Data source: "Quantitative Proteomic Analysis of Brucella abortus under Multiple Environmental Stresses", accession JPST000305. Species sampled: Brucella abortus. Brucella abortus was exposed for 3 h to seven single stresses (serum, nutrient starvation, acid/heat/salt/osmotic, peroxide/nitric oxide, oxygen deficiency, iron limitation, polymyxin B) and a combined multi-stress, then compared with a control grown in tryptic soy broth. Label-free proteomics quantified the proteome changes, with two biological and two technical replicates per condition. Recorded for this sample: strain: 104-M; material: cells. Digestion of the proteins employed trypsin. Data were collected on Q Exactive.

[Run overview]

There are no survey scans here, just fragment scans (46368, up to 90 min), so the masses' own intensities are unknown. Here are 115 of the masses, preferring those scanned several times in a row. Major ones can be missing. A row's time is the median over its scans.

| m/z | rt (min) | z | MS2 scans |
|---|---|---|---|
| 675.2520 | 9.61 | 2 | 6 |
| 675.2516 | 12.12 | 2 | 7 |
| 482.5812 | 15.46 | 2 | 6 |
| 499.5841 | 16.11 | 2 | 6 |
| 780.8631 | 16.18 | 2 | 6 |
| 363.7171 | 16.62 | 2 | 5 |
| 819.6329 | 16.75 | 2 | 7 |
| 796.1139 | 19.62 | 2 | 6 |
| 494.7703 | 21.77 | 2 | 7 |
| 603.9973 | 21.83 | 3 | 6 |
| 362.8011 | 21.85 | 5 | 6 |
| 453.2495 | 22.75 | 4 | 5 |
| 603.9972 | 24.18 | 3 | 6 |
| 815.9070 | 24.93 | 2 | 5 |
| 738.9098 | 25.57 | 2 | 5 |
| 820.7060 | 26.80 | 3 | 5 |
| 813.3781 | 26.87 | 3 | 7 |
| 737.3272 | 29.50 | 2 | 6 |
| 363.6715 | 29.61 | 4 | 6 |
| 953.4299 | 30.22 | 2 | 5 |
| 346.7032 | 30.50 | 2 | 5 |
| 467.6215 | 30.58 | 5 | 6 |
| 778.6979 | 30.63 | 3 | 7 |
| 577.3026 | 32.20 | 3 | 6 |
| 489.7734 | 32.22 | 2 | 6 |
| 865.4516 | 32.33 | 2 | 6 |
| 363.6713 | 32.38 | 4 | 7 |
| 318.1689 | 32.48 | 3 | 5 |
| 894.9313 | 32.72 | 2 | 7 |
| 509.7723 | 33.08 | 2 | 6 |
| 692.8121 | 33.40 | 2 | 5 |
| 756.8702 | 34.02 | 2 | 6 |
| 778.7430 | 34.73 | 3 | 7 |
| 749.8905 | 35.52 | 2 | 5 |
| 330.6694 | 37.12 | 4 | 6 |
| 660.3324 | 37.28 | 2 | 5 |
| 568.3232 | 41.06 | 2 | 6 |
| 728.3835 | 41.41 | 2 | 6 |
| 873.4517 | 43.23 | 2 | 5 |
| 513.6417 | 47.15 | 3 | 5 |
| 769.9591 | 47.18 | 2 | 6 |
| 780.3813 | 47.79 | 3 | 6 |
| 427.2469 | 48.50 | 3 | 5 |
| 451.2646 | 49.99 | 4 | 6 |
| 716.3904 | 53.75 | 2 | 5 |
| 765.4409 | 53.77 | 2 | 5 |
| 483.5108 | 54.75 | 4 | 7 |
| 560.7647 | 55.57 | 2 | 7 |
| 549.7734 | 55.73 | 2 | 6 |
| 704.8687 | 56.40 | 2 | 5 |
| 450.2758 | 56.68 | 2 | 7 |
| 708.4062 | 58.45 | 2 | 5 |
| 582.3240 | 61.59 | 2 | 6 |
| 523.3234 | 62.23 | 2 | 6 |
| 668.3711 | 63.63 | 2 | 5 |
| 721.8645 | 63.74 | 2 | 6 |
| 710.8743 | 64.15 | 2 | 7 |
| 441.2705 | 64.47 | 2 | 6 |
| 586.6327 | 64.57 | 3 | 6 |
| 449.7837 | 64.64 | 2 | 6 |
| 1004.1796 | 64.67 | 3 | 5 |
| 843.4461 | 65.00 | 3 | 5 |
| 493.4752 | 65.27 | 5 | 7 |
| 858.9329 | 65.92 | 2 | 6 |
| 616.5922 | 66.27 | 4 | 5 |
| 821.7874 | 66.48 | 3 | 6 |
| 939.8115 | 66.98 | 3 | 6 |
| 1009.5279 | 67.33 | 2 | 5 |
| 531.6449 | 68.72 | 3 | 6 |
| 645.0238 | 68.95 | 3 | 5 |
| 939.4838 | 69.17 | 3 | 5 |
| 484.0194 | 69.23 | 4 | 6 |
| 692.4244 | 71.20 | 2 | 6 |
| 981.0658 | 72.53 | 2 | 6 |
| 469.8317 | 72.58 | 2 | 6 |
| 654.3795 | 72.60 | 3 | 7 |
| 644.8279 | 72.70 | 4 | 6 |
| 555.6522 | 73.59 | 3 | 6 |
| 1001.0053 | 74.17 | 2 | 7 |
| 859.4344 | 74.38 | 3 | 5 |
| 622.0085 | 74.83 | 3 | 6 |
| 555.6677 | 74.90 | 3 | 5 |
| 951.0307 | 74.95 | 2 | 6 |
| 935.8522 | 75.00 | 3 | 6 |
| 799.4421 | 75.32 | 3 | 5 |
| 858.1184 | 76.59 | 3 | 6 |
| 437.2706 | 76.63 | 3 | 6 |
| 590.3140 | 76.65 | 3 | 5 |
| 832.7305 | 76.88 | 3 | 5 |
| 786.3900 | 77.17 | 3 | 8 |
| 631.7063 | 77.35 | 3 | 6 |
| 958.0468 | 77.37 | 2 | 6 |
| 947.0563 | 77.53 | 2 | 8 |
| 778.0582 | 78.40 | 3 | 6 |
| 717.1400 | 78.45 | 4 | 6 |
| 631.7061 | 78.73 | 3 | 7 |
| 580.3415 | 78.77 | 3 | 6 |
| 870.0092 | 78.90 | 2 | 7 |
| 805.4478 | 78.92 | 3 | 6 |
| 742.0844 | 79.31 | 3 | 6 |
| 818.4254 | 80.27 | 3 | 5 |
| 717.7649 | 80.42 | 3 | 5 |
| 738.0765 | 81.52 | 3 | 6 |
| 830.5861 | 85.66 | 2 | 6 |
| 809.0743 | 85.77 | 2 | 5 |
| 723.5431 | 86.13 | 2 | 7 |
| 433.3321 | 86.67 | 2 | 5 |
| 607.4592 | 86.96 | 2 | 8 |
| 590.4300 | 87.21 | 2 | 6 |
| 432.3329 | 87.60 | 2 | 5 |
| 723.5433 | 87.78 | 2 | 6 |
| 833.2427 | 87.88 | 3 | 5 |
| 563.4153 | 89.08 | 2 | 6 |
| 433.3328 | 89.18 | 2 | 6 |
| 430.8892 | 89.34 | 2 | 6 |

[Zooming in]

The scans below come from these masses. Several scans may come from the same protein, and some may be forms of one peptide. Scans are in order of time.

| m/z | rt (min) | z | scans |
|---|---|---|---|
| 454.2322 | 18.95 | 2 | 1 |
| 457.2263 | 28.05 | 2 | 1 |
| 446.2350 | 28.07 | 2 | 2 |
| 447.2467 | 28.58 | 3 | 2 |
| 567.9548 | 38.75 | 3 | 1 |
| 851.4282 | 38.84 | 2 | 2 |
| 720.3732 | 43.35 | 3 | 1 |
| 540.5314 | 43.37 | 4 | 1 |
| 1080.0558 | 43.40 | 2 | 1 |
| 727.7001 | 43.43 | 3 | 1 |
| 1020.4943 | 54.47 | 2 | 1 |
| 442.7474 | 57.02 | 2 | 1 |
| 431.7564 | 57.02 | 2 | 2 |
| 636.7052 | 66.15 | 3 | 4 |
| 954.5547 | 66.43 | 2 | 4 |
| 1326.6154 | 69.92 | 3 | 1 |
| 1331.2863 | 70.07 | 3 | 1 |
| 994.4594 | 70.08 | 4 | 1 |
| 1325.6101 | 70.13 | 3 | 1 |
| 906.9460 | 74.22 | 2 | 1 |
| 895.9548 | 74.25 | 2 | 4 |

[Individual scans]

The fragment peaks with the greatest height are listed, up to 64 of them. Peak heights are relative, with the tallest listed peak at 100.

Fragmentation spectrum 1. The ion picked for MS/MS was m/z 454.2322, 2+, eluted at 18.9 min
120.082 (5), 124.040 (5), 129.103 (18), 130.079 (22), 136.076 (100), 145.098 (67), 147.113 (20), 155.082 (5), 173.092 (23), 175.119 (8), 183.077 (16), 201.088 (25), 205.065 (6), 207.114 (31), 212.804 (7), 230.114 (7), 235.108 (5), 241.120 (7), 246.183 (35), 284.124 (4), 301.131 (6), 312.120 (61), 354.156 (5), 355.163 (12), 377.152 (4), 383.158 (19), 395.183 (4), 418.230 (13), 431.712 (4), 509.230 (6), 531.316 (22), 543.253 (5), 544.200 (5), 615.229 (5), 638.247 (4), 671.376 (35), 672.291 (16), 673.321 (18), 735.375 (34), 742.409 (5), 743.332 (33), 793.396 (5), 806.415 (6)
Peaks accounted for: y_1 (147.11), y_2 (246.18), y_4 (418.23), y_5 (531.32), y_7 (735.38), y_8 (806.42), b_2 (173.09), b_3 (230.11), b_4 (377.15), y_1-H2O (129.10), y_7-CH4SO (671.38), y_8-CH4SO (742.41), b_2-H2O (155.08), a_2 (145.10)
Proposed sequence: TAGM(ox)IGDVK (prob. 99%)

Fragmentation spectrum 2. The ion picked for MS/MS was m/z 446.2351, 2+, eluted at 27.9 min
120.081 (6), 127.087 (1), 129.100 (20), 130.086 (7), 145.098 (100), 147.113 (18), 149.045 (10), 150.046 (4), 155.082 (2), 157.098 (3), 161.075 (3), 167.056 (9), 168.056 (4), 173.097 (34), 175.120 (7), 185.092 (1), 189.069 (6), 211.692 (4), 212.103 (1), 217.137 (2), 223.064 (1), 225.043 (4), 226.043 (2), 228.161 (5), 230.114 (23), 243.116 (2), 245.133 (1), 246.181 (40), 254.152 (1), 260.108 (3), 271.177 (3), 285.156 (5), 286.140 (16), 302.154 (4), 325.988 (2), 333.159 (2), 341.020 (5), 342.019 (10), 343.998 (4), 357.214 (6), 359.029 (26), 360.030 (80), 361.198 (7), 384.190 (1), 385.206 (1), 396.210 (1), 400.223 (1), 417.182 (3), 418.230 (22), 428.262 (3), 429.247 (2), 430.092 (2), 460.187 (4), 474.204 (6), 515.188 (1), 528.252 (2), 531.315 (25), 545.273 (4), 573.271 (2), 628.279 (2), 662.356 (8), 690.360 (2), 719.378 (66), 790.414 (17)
Against scan 1, the neutral mass is about 15.99 Da lighter. The peaks in common include that scan's b_3, y_1, y_2, y_4 and y_5. Shifted by that mass: that scan's y_7 to 719.38, y_8 to 790.41.
Peaks accounted for: y_1 (147.11), y_2 (246.18), y_4 (418.23), y_5 (531.32), y_6 (662.36), y_7 (719.38), y_8 (790.41), b_3 (230.11), y_1-NH3 (130.09), y_4-H2O (400.22), b_2-H2O (155.08), b_3-H2O (212.10), b_7-H2O (628.28), a_2 (145.10), int GM-CO (161.08), int GM (189.07), int MI-CO (217.14), int MI (245.13), int AGM (260.11), int IGD (286.14), int GMI (302.15), int IGDV (385.21), int MIGD (417.18)
Proposed sequence: TAGMIGDVK (prob. 99%)

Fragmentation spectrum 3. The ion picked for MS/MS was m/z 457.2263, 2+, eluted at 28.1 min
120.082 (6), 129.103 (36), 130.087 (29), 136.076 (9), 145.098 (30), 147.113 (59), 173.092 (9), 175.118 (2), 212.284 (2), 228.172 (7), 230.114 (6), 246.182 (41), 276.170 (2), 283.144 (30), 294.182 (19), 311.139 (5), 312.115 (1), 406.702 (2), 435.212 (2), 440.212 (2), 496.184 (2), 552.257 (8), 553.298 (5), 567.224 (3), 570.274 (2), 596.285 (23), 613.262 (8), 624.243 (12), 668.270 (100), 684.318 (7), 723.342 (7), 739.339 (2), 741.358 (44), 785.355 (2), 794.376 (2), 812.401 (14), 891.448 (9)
Compared with scan 2, this peptide measures about 21.98 Da heavier. Recurring here: that scan's b_3, y_1 and y_2. Shifted by that mass: scan 2's y_4 to 440.21, y_5 to 553.30, y_7 to 741.36, y_8 to 812.40.
Peaks accounted for: y_1 (147.11), y_2 (246.18), y_4 (440.21), y_5 (553.30), y_7 (741.36), y_8 (812.40), y_8²⁺ (406.70), b_2 (173.09), b_3 (230.11), b_7 (668.27), y_1-H2O (129.10), y_1-NH3 (130.09), y_2-H2O (228.17), y_7-H2O (723.34), a_2 (145.10)
Proposed sequence: TAGMIGDVK and a sodium ion in place of a proton (+21.982 Da), position not fixed by the fragments (prob. 90%)

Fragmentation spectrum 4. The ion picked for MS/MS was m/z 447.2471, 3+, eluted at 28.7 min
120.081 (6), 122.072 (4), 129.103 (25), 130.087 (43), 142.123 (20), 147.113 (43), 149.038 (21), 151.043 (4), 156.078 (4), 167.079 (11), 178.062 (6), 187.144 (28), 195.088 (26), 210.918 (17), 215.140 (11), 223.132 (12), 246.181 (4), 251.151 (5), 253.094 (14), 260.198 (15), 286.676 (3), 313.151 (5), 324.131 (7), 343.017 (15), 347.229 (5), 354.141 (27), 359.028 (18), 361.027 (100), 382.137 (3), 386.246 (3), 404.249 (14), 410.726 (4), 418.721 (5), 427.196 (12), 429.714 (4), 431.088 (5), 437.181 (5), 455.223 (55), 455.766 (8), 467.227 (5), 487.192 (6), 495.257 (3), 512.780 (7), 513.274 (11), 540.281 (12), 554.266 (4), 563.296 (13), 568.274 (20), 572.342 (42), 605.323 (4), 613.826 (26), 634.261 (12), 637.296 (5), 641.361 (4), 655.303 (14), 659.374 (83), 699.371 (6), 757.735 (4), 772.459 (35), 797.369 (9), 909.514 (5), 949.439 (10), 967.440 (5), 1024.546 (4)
Peaks accounted for: y_1 (147.11), y_2 (260.20), y_3 (347.23), y_4 (404.25), y_6 (572.34), y_6²⁺ (286.68), y_7 (659.37), y_8 (772.46), y_9 (909.51), y_10 (1024.55), y_10²⁺ (512.78), y_11²⁺ (563.30), y_12²⁺ (613.83), b_2 (215.14), b_5 (568.27), y_1-H2O (129.10), y_1-NH3 (130.09), y_4-H2O (386.25), y_7-H2O (641.36), a_2 (187.14), a_5 (540.28), int HI (251.15), int DH (253.09), int SPAG (313.15), int TDH (354.14), int TDHI (467.23)
Proposed sequence: ITTDHISPAGSIK (prob. 99%)
Further peaks fit a co-eluting peptide: GHEYFLK [z=2] - b_2 (195.09), b_3 (324.13), b_4 (487.19), b_5 (634.26), y_5 (699.37)

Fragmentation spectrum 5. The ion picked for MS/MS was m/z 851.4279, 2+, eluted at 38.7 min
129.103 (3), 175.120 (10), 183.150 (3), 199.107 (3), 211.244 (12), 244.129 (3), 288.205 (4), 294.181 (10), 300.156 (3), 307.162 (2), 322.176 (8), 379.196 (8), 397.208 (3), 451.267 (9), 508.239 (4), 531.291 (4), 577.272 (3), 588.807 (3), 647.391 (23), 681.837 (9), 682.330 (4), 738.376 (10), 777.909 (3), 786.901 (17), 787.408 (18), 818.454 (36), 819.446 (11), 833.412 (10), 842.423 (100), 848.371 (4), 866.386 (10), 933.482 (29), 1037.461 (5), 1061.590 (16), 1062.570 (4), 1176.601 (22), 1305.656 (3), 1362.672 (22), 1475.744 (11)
Peaks accounted for: y_1 (175.12), y_2 (288.21), y_3 (451.27), y_5 (647.39), y_7 (818.45), y_8 (933.48), y_9 (1061.59), y_9²⁺ (531.29), y_10 (1176.60), y_10²⁺ (588.81), y_11 (1305.66), y_12 (1362.67), y_12²⁺ (681.84), y_13 (1475.74), y_13²⁺ (738.38), y_14²⁺ (786.90), b_4 (397.21), y_14-H2O²⁺ (777.91), b_3-H2O (322.18), b_4-H2O (379.20), b_5-H2O (508.24), b_8-H2O (866.39), b_10-H2O (1037.46), a_2 (199.11), precursor-H2O²⁺ (842.42), int DK (244.13), int LGE (300.16), y_14²⁺+i (787.41)
Proposed sequence: EPLGEDKDGNPVYLR (prob. 99%)

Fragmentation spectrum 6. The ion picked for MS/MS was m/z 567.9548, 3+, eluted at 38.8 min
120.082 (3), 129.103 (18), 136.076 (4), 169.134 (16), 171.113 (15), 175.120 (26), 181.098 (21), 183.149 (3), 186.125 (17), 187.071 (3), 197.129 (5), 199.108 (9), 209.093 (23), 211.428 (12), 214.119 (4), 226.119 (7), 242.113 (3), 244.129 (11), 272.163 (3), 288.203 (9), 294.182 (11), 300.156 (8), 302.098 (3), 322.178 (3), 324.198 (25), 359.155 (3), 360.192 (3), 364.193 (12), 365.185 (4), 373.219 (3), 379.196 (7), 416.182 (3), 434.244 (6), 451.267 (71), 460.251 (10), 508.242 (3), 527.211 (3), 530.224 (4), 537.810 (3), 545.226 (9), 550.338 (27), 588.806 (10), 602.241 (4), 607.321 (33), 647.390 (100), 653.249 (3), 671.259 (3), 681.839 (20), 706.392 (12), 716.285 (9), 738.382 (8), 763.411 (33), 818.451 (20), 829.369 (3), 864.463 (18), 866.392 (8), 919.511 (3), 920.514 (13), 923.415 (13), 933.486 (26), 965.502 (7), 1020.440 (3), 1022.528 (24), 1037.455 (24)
The same neutral mass as scan 5, at another charge and at about the same time. The peaks in common include that scan's y_2, y_3, y_5, y_7, y_8, y_10²⁺, y_12²⁺ and y_13²⁺.
Peaks accounted for: y_1 (175.12), y_2 (288.20), y_3 (451.27), y_4 (550.34), y_5 (647.39), y_5²⁺ (324.20), y_7 (818.45), y_8 (933.49), y_10²⁺ (588.81), y_12²⁺ (681.84), y_13²⁺ (738.38), y_3-NH3 (434.24), b_2-H2O (209.09), b_3-H2O (322.18), b_4-H2O (379.20), b_5-H2O (508.24), b_8-H2O (866.39), b_9-H2O (923.42), b_10-H2O (1037.46), a_2 (199.11), int PV-CO (169.13), int LG (171.11), int GE (187.07), int PV (197.13), int DK (244.13), int LGE (300.16), int GED (302.10), int DKD (359.16), int PVY (360.19), int DKDG (416.18), immonium Y (136.08)
Proposed sequence: EPLGEDKDGNPVYLR (prob. 99%)

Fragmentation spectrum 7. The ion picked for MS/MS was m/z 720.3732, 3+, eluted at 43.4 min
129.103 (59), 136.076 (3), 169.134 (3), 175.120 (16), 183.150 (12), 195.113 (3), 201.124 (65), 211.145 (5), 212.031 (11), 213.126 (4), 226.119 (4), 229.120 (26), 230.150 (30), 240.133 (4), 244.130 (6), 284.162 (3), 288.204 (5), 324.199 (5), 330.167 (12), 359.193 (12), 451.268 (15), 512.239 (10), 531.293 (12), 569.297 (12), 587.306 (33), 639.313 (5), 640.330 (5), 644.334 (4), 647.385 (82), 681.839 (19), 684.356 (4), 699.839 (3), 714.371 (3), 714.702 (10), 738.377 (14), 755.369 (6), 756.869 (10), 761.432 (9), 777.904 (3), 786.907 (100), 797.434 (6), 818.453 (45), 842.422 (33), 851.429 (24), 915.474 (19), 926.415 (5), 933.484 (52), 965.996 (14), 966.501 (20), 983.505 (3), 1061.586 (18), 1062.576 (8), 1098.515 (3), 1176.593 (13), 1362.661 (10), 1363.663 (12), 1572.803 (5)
Relative to scan 6, the neutral mass is about 457.26 Da heavier. Shared peaks include that scan's y_2, y_3, y_5, y_5²⁺, y_7, y_8, y_12²⁺ and y_13²⁺.
Peaks accounted for: y_1 (175.12), y_2 (288.20), y_3 (451.27), y_5 (647.39), y_5²⁺ (324.20), y_6 (761.43), y_7 (818.45), y_8 (933.48), y_9 (1061.59), y_9²⁺ (531.29), y_10 (1176.59), y_12 (1362.66), y_12²⁺ (681.84), y_13²⁺ (738.38), y_14 (1572.80), y_14²⁺ (786.91), y_15²⁺ (851.43), y_16²⁺ (915.47), y_17²⁺ (966.00), y_17³⁺ (644.33), b_2 (229.12), b_3 (330.17), b_5 (587.31), b_6 (684.36), b_7 (797.43), b_9 (983.51), b_13²⁺ (699.84), b_14²⁺ (756.87), y_14-H2O²⁺ (777.90), y_15-H2O²⁺ (842.42), b_5-H2O (569.30), a_2 (201.12), precursor-H2O³⁺ (714.37), precursor-NH3³⁺ (714.70), int PL-CO (183.15), int PL (211.15), int TK (230.15), int DK (244.13), int TKE (359.19), int PLGED (512.24), int PLGEDK (640.33), immonium Y (136.08), y_17²⁺+i (966.50), y_12+i (1363.66)
Proposed sequence: DLTKEPLGEDKDGNPVYLR (prob. 99%)

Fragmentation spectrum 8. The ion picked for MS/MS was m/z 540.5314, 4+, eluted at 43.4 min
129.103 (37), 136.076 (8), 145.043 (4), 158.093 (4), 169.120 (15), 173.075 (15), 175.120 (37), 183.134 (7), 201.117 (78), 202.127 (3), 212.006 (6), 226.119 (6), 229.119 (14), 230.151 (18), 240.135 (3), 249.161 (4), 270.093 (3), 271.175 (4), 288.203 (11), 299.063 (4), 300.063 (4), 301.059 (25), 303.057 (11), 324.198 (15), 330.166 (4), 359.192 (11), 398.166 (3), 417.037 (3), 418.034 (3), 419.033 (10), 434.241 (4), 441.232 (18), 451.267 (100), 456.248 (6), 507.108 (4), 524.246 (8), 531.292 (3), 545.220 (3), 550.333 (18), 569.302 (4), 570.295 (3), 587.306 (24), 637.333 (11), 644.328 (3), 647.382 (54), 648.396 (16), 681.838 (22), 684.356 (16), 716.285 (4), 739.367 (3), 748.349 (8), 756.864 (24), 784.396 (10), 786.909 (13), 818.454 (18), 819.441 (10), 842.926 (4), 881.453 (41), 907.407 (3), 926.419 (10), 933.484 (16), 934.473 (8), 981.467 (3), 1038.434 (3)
The same neutral mass as scan 7, at another charge and at about the same time. Shared peaks include that scan's y_5, y_5²⁺, y_7, y_8, y_9²⁺, y_12²⁺, y_14²⁺ and y_17³⁺.
Peaks accounted for: y_1 (175.12), y_2 (288.20), y_3 (451.27), y_4 (550.33), y_5 (647.38), y_5²⁺ (324.20), y_7 (818.45), y_8 (933.48), y_9²⁺ (531.29), y_12²⁺ (681.84), y_14²⁺ (786.91), y_17³⁺ (644.33), b_2 (229.12), b_3 (330.17), b_5 (587.31), b_6 (684.36), b_14²⁺ (756.86), y_1-NH3 (158.09), y_2-NH3 (271.18), y_3-NH3 (434.24), y_15-NH3²⁺ (842.93), b_4-NH3 (441.23), b_5-H2O (569.30), b_14-NH3²⁺ (748.35), int TK (230.15), int TKE (359.19), int TKEP (456.25), immonium Y (136.08)
Proposed sequence: DLTKEPLGEDKDGNPVYLR (prob. 99%)

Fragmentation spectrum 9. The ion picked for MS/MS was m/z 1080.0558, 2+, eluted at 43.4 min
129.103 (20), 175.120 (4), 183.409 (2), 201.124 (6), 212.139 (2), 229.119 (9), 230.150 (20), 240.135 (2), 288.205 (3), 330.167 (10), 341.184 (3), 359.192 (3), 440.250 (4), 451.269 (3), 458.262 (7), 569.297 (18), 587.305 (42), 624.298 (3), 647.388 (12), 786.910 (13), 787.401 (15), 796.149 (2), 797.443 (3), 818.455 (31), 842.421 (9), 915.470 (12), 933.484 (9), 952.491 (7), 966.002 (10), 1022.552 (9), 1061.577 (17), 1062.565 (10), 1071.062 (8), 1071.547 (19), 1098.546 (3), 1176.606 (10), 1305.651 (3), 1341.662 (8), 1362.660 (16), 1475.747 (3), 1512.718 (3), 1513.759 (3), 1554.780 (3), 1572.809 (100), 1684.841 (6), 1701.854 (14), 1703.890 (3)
The same neutral mass as scan 8, in a different charge state and at about the same time. Recurring here: scan 8's b_5, y_1, y_2, y_3, y_5, y_7, y_8 and y_14²⁺.
Peaks accounted for: y_1 (175.12), y_2 (288.21), y_3 (451.27), y_5 (647.39), y_7 (818.46), y_8 (933.48), y_9 (1061.58), y_10 (1176.61), y_11 (1305.65), y_12 (1362.66), y_13 (1475.75), y_14 (1572.81), y_14²⁺ (786.91), y_15 (1701.85), y_16²⁺ (915.47), y_17²⁺ (966.00), y_18²⁺ (1022.55), b_2 (229.12), b_3 (330.17), b_4 (458.26), b_5 (587.31), b_7 (797.44), b_10 (1098.55), b_12 (1341.66), b_14 (1512.72), y_15-NH3 (1684.84), y_15-H2O²⁺ (842.42), b_4-H2O (440.25), b_5-H2O (569.30), a_2 (201.12), precursor-H2O²⁺ (1071.06), precursor-NH3²⁺ (1071.55), int TK-H2O (212.14), int TK (230.15), int TKE-H2O (341.18), int TKE (359.19)
Proposed sequence: DLTKEPLGEDKDGNPVYLR (prob. 99%)

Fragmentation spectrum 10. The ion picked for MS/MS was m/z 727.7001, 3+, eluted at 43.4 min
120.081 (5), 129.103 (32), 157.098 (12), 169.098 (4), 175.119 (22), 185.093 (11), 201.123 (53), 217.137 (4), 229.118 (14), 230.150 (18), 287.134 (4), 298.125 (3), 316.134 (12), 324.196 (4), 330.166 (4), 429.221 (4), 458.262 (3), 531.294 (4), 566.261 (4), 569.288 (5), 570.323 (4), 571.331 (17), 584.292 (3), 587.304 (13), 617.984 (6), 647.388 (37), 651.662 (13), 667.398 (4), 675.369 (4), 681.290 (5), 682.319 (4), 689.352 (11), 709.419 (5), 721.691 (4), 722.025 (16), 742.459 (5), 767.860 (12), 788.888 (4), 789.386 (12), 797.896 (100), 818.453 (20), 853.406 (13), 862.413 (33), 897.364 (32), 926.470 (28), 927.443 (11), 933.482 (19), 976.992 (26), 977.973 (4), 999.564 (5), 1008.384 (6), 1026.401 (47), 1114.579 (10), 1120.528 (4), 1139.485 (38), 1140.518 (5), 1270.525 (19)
Relative to scan 7, the neutral mass is about 21.98 Da heavier. Shared peaks include that scan's b_3, b_5, y_1, y_5, y_5²⁺, y_7, y_8 and y_9²⁺. Shifted by that mass, divided by the ion's charge: that scan's b_14²⁺ to 767.86, y_14²⁺ to 797.90, y_15²⁺ to 862.41, y_16²⁺ to 926.47, y_17²⁺ to 976.99.
Peaks accounted for: y_1 (175.12), y_5 (647.39), y_5²⁺ (324.20), y_7 (818.45), y_8 (933.48), y_9²⁺ (531.29), y_14²⁺ (797.90), y_15²⁺ (862.41), y_16²⁺ (926.47), y_16³⁺ (617.98), y_17²⁺ (976.99), y_17³⁺ (651.66), y_18³⁺ (689.35), b_2 (229.12), b_3 (330.17), b_4 (458.26), b_5 (587.30), b_10 (1120.53), b_12²⁺ (682.32), b_14²⁺ (767.86), y_14-H2O²⁺ (788.89), y_14-NH3²⁺ (789.39), y_15-H2O²⁺ (853.41), b_5-H2O (569.29), a_2 (201.12), precursor-H2O³⁺ (721.69), precursor-NH3³⁺ (722.03), int TK (230.15)
Proposed sequence: DLTKEPLGEDKDGNPVYLR plus a sodium ion in place of a proton (+21.982 Da), site not determined (prob. 90%)

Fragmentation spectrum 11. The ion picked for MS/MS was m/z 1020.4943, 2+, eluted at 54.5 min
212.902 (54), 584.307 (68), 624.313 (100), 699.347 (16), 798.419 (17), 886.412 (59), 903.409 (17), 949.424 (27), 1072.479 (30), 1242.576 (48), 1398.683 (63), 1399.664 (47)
Peaks accounted for: y_5 (624.31), y_7 (886.41), y_9 (1072.48), y_11 (1242.58), y_13 (1398.68), b_6 (699.35), b_7 (798.42), b_13-NH3 (1399.66)
Proposed sequence: YLLDHGVAVADFN(deam)QYGTR (prob. 90%)

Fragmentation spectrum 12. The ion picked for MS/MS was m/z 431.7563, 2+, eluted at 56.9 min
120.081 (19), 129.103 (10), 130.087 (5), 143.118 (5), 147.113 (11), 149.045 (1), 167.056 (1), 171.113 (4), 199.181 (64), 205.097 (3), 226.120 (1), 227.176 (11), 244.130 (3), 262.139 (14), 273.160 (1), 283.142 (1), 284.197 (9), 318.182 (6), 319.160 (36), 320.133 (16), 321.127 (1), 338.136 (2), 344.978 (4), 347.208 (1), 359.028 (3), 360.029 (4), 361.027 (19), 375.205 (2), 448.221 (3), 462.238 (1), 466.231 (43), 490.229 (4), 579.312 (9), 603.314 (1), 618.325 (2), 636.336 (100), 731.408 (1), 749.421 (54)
Peaks accounted for: y_1 (147.11), y_2 (262.14), y_3 (319.16), y_4 (466.23), y_5 (579.31), y_6 (636.34), y_7 (749.42), b_2 (227.18), b_3 (284.20), y_1-H2O (129.10), y_1-NH3 (130.09), y_2-H2O (244.13), y_4-H2O (448.22), y_6-H2O (618.33), y_7-H2O (731.41), a_2 (199.18), int LG-CO (143.12), int LG (171.11), int FG (205.10), int GLF (318.18), int GLFG (375.21), immonium F (120.08)
Proposed sequence: ILGLFGDK (prob. 99%)

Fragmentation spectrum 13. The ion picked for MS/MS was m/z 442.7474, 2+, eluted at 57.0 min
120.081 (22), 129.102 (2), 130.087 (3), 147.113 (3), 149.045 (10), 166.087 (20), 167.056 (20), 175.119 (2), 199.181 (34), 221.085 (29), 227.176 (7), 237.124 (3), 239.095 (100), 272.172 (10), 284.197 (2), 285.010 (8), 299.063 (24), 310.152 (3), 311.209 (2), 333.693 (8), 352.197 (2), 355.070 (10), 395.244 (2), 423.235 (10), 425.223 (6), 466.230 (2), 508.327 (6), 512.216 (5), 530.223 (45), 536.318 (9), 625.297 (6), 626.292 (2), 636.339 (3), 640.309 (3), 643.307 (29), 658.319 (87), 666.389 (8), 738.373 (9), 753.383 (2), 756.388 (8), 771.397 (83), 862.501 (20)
Relative to scan 12, the neutral mass is about 21.98 Da heavier. The peaks in common include that scan's b_2, b_3 and y_1. Shifted by that mass: scan 12's y_6 to 658.32, y_7 to 771.40.
Peaks accounted for: y_1 (147.11), y_6 (658.32), y_7 (771.40), b_2 (227.18), b_3 (284.20), y_1-H2O (129.10), y_1-NH3 (130.09), y_6-H2O (640.31), a_2 (199.18), immonium F (120.08)
Proposed sequence: ILGLFGDK with a sodium ion in place of a proton (+21.982 Da) (unlocalised) (prob. 90%)

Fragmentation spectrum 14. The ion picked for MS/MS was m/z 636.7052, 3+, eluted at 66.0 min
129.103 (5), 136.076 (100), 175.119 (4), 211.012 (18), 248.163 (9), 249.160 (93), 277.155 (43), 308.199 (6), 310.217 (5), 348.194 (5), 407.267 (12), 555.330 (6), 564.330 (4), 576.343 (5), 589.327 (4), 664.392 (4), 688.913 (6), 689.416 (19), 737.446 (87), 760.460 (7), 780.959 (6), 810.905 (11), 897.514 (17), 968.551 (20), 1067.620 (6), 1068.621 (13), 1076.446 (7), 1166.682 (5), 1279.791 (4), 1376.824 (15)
Peaks accounted for: y_2 (248.16), y_6 (576.34), y_7 (689.42), y_8 (760.46), y_9 (897.51), y_10 (968.55), y_11 (1067.62), y_12 (1166.68), y_13 (1279.79), y_14 (1376.82), y_14²⁺ (688.91), y_15²⁺ (737.45), y_16²⁺ (780.96), b_2 (277.16), b_3 (348.19), y_1-H2O (129.10), a_2 (249.16), int PPL (308.20), int PPLV (407.27), immonium Y (136.08)
Proposed sequence: YLASPPLVVAHALAGTVTK (prob. 99%)

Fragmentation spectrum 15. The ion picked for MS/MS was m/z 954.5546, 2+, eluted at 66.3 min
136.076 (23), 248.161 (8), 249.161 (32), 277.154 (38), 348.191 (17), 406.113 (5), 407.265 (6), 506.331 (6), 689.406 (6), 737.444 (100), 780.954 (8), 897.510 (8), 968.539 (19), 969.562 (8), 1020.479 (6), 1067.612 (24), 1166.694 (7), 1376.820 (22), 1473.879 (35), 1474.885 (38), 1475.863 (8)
The same neutral mass as scan 14, in a different charge state and at about the same time. Recurring here: that scan's y_7, y_9, y_10, y_11, y_12, y_14, y_15²⁺ and y_16²⁺.
Peaks accounted for: y_2 (248.16), y_7 (689.41), y_9 (897.51), y_10 (968.54), y_11 (1067.61), y_12 (1166.69), y_14 (1376.82), y_15 (1473.88), y_15²⁺ (737.44), y_16²⁺ (780.95), b_2 (277.15), b_3 (348.19), a_2 (249.16), int PPLV (407.27), int PPLVV (506.33), immonium Y (136.08), y_15+i (1474.89)
Proposed sequence: YLASPPLVVAHALAGTVTK (prob. 99%)

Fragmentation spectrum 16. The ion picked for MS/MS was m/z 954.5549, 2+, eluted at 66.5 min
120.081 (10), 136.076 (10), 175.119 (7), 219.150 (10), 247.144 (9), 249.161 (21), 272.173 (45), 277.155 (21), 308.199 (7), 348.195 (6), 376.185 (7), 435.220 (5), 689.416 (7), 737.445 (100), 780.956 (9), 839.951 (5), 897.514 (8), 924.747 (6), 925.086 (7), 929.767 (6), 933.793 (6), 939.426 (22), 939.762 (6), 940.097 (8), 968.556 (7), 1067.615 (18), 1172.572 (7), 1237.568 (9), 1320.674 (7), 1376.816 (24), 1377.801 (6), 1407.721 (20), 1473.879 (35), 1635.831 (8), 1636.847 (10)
Same precursor as scan 15 and at about the same time. The peaks in common include scan 15's y_7, y_9, y_10, y_11, y_14, y_15, y_15²⁺ and y_16²⁺.
Peaks accounted for: y_7 (689.42), y_9 (897.51), y_10 (968.56), y_11 (1067.62), y_14 (1376.82), y_15 (1473.88), y_15²⁺ (737.45), y_16²⁺ (780.96), b_2 (277.16), b_3 (348.20), b_4 (435.22), a_2 (249.16), int PPL (308.20), immonium Y (136.08)
Proposed sequence: YLASPPLVVAHALAGTVTK (prob. 90%)

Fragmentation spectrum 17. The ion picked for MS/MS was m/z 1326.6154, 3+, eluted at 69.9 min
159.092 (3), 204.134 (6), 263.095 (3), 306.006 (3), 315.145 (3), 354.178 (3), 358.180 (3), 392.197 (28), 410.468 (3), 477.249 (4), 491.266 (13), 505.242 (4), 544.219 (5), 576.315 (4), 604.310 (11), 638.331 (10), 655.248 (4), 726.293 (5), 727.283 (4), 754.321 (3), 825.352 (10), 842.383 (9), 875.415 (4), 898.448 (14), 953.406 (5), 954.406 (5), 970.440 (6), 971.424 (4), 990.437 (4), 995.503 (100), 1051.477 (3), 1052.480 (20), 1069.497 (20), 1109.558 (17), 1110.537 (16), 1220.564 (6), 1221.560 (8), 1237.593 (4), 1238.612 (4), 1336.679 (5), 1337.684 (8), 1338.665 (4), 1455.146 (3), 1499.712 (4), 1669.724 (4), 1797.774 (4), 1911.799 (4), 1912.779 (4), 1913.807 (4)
Peaks accounted for: y_2 (204.13), y_4 (392.20), y_5 (491.27), y_6 (638.33), y_8 (898.45), y_9 (995.50), y_10 (1109.56), y_12 (1336.68), y_13 (1499.71), b_5 (544.22), b_8 (842.38), b_9 (970.44), b_10 (1069.50), b_12 (1237.59), b_6-NH3 (655.25), b_7-NH3 (726.29), b_8-NH3 (825.35), b_9-NH3 (953.41), b_10-H2O (1051.48), b_10-NH3 (1052.48), b_12-NH3 (1220.56), int WQ (315.15), int PAGQ (354.18), int YVQN (505.24), int PPYFV (604.31), immonium W (159.09), b_9-NH3+i (954.41), b_12-NH3+i (1221.56), y_12+i (1337.68)
Proposed sequence: GDANWQAVQVPAGQTYAWDDNSTYVQNPPYFVGMGK picked at isotope +3 (prob. 90%)

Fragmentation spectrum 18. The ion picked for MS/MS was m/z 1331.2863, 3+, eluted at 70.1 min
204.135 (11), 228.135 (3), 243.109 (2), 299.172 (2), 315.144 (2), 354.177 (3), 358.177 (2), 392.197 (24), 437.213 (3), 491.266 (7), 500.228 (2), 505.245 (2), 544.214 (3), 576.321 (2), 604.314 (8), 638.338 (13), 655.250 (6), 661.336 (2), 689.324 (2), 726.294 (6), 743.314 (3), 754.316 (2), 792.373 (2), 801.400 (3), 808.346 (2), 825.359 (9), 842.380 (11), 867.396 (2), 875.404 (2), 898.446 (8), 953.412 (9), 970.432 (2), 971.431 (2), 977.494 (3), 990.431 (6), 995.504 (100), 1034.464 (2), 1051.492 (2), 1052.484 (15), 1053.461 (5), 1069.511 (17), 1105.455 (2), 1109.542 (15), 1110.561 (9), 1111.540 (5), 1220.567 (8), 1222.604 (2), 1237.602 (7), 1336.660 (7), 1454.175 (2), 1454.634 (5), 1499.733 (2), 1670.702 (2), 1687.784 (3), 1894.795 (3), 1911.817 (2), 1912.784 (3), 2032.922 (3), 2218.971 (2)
Peaks accounted for: y_2 (204.14), y_4 (392.20), y_5 (491.27), y_6 (638.34), y_7 (801.40), y_8 (898.45), y_9 (995.50), y_10 (1109.54), y_12 (1336.66), y_13 (1499.73), b_5 (544.21), b_7 (743.31), b_8 (842.38), b_9 (970.43), b_10 (1069.51), b_12 (1237.60), y_14-NH3²⁺ (792.37), b_6-NH3 (655.25), b_7-NH3 (726.29), b_8-NH3 (825.36), b_9-NH3 (953.41), b_10-H2O (1051.49), b_10-NH3 (1052.48), b_12-NH3 (1220.57), int VQ (228.14), int QN (243.11), int QAV (299.17), int WQ (315.14), int PAGQ (354.18), int PPY (358.18), int QNPP (437.21), int ANWQ (500.23), int YVQN (505.25), int PPYFV (604.31), int PPYFVG (661.34), b_9+i (971.43)
Proposed sequence: GDANWQAVQVPAGQTYAW(ox)DDNSTYVQNPPYFVGMGK picked at isotope +1 (prob. 80%) / GDANWQAVQVP(ox)AGQTYAWDDNSTYVQNPPYFVGMGK picked at isotope +1 (prob. 10%)
The peaks do not settle the modification site.

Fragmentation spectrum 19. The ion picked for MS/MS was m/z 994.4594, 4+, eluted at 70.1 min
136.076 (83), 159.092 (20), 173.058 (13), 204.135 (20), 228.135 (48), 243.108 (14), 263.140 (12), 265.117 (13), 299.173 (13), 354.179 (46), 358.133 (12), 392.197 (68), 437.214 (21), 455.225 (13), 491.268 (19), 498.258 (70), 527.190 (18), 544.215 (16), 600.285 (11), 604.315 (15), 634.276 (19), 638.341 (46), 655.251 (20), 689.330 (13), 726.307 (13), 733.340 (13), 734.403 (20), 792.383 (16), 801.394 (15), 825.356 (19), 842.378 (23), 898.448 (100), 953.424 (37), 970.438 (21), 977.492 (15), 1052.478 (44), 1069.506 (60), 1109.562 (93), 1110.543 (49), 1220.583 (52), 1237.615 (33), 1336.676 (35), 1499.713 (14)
Peaks accounted for: y_2 (204.14), y_4 (392.20), y_5 (491.27), y_6 (638.34), y_7 (801.39), y_8 (898.45), y_9²⁺ (498.26), y_10 (1109.56), y_12 (1336.68), y_13 (1499.71), b_2 (173.06), b_4 (358.13), b_5 (544.22), b_8 (842.38), b_9 (970.44), b_10 (1069.51), b_12 (1237.62), y_14-NH3²⁺ (792.38), b_5-NH3 (527.19), b_6-NH3 (655.25), b_8-NH3 (825.36), b_9-NH3 (953.42), b_10-NH3 (1052.48), b_12-NH3 (1220.58), int VQ (228.14), int QN (243.11), int YV (263.14), int TY (265.12), int QAV (299.17), int PAGQ (354.18), int QNPP (437.21), int PAGQT (455.23), int PPYFV (604.32), immonium Y (136.08), immonium W (159.09)
Proposed sequence: GDANWQAVQVPAGQTYAWDDNSTYVQNPPYFVGMGK (prob. 90%)

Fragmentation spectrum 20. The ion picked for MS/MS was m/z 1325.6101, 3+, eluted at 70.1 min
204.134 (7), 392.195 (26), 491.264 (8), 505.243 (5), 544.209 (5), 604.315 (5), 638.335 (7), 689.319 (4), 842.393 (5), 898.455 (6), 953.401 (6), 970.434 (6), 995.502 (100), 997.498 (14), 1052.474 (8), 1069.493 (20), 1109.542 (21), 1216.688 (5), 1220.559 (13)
The same neutral mass as scan 19, in a different charge state and at about the same time. The peaks in common include scan 19's b_9, b_10, y_2, y_4, y_5, y_6, y_8 and y_10.
Peaks accounted for: y_2 (204.13), y_4 (392.20), y_5 (491.26), y_6 (638.34), y_8 (898.46), y_9 (995.50), y_10 (1109.54), b_5 (544.21), b_8 (842.39), b_9 (970.43), b_10 (1069.49), b_9-NH3 (953.40), b_10-NH3 (1052.47), b_12-NH3 (1220.56), int YVQN (505.24), int PPYFV (604.32)
Proposed sequence: GDANWQAVQVPAGQTYAWDDNSTYVQNPPYFVGMGK (prob. 90%)

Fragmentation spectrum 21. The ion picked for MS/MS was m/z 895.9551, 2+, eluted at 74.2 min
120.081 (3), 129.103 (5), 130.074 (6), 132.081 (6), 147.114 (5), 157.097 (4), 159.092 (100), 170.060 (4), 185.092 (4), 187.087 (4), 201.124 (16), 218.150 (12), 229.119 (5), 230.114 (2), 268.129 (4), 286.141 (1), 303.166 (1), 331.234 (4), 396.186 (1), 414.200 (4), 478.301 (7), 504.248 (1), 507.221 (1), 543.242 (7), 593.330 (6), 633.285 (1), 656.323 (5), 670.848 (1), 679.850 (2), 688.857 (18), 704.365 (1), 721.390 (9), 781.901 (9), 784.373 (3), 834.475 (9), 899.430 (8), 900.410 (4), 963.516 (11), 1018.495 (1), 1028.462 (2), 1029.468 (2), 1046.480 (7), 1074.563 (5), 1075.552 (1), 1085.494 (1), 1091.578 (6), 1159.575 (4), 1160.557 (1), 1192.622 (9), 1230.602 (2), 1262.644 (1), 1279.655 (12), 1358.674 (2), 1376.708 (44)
Peaks accounted for: y_1 (147.11), y_2 (218.15), y_3 (331.23), y_4 (478.30), y_5 (593.33), y_6 (721.39), y_7 (834.48), y_8 (963.52), y_9 (1091.58), y_10 (1192.62), y_11 (1279.66), y_12 (1376.71), y_12²⁺ (688.86), y_13²⁺ (781.90), b_2 (229.12), y_1-H2O (129.10), y_6-NH3 (704.37), y_12-H2O²⁺ (679.85), a_2 (201.12), int PS-CO (157.10), int PS (185.09), int TQ (230.11), int PST-H2O (268.13), int PST (286.14), int PSTQ (414.20), int IQDF (504.25), int PSTQE (543.24), int PSTQEI (656.32), immonium F (120.08), immonium W (159.09)
Proposed sequence: DIWPSTQEIQDFIAK (prob. 99%)

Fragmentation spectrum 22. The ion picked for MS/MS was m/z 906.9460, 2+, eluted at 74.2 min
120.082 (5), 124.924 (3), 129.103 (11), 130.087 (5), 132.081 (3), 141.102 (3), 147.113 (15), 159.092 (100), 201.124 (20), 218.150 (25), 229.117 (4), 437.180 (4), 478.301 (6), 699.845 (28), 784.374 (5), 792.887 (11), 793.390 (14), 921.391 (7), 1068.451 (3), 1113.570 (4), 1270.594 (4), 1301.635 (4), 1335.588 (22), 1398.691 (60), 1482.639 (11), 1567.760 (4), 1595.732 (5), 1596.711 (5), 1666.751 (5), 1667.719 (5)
Compared with scan 21, the neutral mass is about 21.98 Da heavier. Shared peaks include scan 21's b_2, y_1, y_2 and y_4. Shifted by that mass, divided by the ion's charge: scan 21's y_9 to 1113.57, y_11 to 1301.64, y_12 to 1398.69, y_12²⁺ to 699.85, y_13²⁺ to 792.89.
Peaks accounted for: y_1 (147.11), y_2 (218.15), y_4 (478.30), y_9 (1113.57), y_11 (1301.64), y_12 (1398.69), y_12²⁺ (699.85), y_13²⁺ (792.89), b_2 (229.12), b_11 (1335.59), b_12 (1482.64), b_13 (1595.73), b_14 (1666.75), y_1-H2O (129.10), y_1-NH3 (130.09), y_13-NH3 (1567.76), y_13-NH3²⁺ (784.37), a_2 (201.12), immonium F (120.08), immonium W (159.09), y_13²⁺+i (793.39)
Proposed sequence: DIWPSTQEIQDFIAK and a sodium ion in place of a proton (+21.982 Da), position not fixed by the fragments (prob. 90%)

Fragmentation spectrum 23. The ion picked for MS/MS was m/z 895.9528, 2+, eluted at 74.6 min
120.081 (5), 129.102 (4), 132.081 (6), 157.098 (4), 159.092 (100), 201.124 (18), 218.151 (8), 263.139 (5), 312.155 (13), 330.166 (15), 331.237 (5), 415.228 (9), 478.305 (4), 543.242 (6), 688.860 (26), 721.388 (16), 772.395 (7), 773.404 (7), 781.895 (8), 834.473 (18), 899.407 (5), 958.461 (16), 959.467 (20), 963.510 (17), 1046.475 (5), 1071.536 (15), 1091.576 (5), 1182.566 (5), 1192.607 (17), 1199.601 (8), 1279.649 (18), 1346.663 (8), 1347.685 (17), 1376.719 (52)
The same precursor as scan 21 and at about the same time. Shared peaks include scan 21's y_7, y_8, y_9, y_10, y_11, y_12, y_12²⁺ and y_13²⁺.
Peaks accounted for: y_2 (218.15), y_3 (331.24), y_4 (478.31), y_6 (721.39), y_7 (834.47), y_8 (963.51), y_9 (1091.58), y_10 (1192.61), y_11 (1279.65), y_12 (1376.72), y_12²⁺ (688.86), y_13²⁺ (781.90), y_1-H2O (129.10), a_2 (201.12), int PSTQE (543.24), immonium F (120.08), immonium W (159.09)
Proposed sequence: DIWPSTQEIQDFIAK (prob. 99%)
Further peaks fit a co-eluting peptide: LSEIFQIADSYTVFR [z=2] - b_3 (330.17), y_6 (772.40), y_8 (958.46), y_10 (1199.60)

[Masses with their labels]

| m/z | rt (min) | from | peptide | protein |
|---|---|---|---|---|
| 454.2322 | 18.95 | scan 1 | TAGM(ox)IGDVK | acnA |
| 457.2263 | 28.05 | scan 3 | TAGMIGDVK and a sodium ion in place of a proton (+21.982 Da), position not fixed by the fragments | acnA |
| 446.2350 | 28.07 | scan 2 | TAGMIGDVK | acnA |
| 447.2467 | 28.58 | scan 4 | ITTDHISPAGSIK | acnA |
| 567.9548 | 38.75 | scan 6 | EPLGEDKDGNPVYLR | acnA |
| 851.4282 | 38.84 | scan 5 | EPLGEDKDGNPVYLR | acnA |
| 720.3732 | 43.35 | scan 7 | DLTKEPLGEDKDGNPVYLR | acnA |
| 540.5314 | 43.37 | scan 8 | DLTKEPLGEDKDGNPVYLR | acnA |
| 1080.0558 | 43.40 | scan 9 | DLTKEPLGEDKDGNPVYLR | acnA |
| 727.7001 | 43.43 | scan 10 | DLTKEPLGEDKDGNPVYLR and a sodium ion in place of a proton (+21.982 Da), position not fixed by the fragments | acnA |
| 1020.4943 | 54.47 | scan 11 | YLLDHGVAVADFN(deam)QYGTR | acnA |
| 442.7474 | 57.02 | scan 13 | ILGLFGDK plus a sodium ion in place of a proton (+21.982 Da), site not determined | acnA |
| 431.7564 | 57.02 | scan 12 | ILGLFGDK | acnA |
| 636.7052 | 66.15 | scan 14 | YLASPPLVVAHALAGTVTK | acnA |
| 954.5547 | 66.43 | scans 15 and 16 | YLASPPLVVAHALAGTVTK | acnA |
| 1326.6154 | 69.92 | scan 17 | GDANWQAVQVPAGQTYAWDDNSTYVQNPPYFVGMGK picked at isotope +3 | acnA |
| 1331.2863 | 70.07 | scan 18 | GDANWQAVQVPAGQTYAW(ox)DDNSTYVQNPPYFVGMGK picked at isotope +1 (site uncertain) | acnA |
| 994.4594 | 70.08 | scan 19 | GDANWQAVQVPAGQTYAWDDNSTYVQNPPYFVGMGK | acnA |
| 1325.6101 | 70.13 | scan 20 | GDANWQAVQVPAGQTYAWDDNSTYVQNPPYFVGMGK | acnA |
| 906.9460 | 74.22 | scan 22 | DIWPSTQEIQDFIAK and a sodium ion in place of a proton (+21.982 Da), position not fixed by the fragments | acnA |
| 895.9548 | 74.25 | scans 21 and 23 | DIWPSTQEIQDFIAK | acnA |

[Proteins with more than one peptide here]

- Scans 1, 2, 3, 4, 5, 6, 7, 8, 9, 10, 11, 12, 13, 14, 15, 16, 17, 18, 19, 20, 21, 22 and 23: 9 peptides of Aconitate hydratase (acnA, Q57FS8). These scans cover residues 549-601, 618-662, 666-686 and 694-711 of its 895 residues.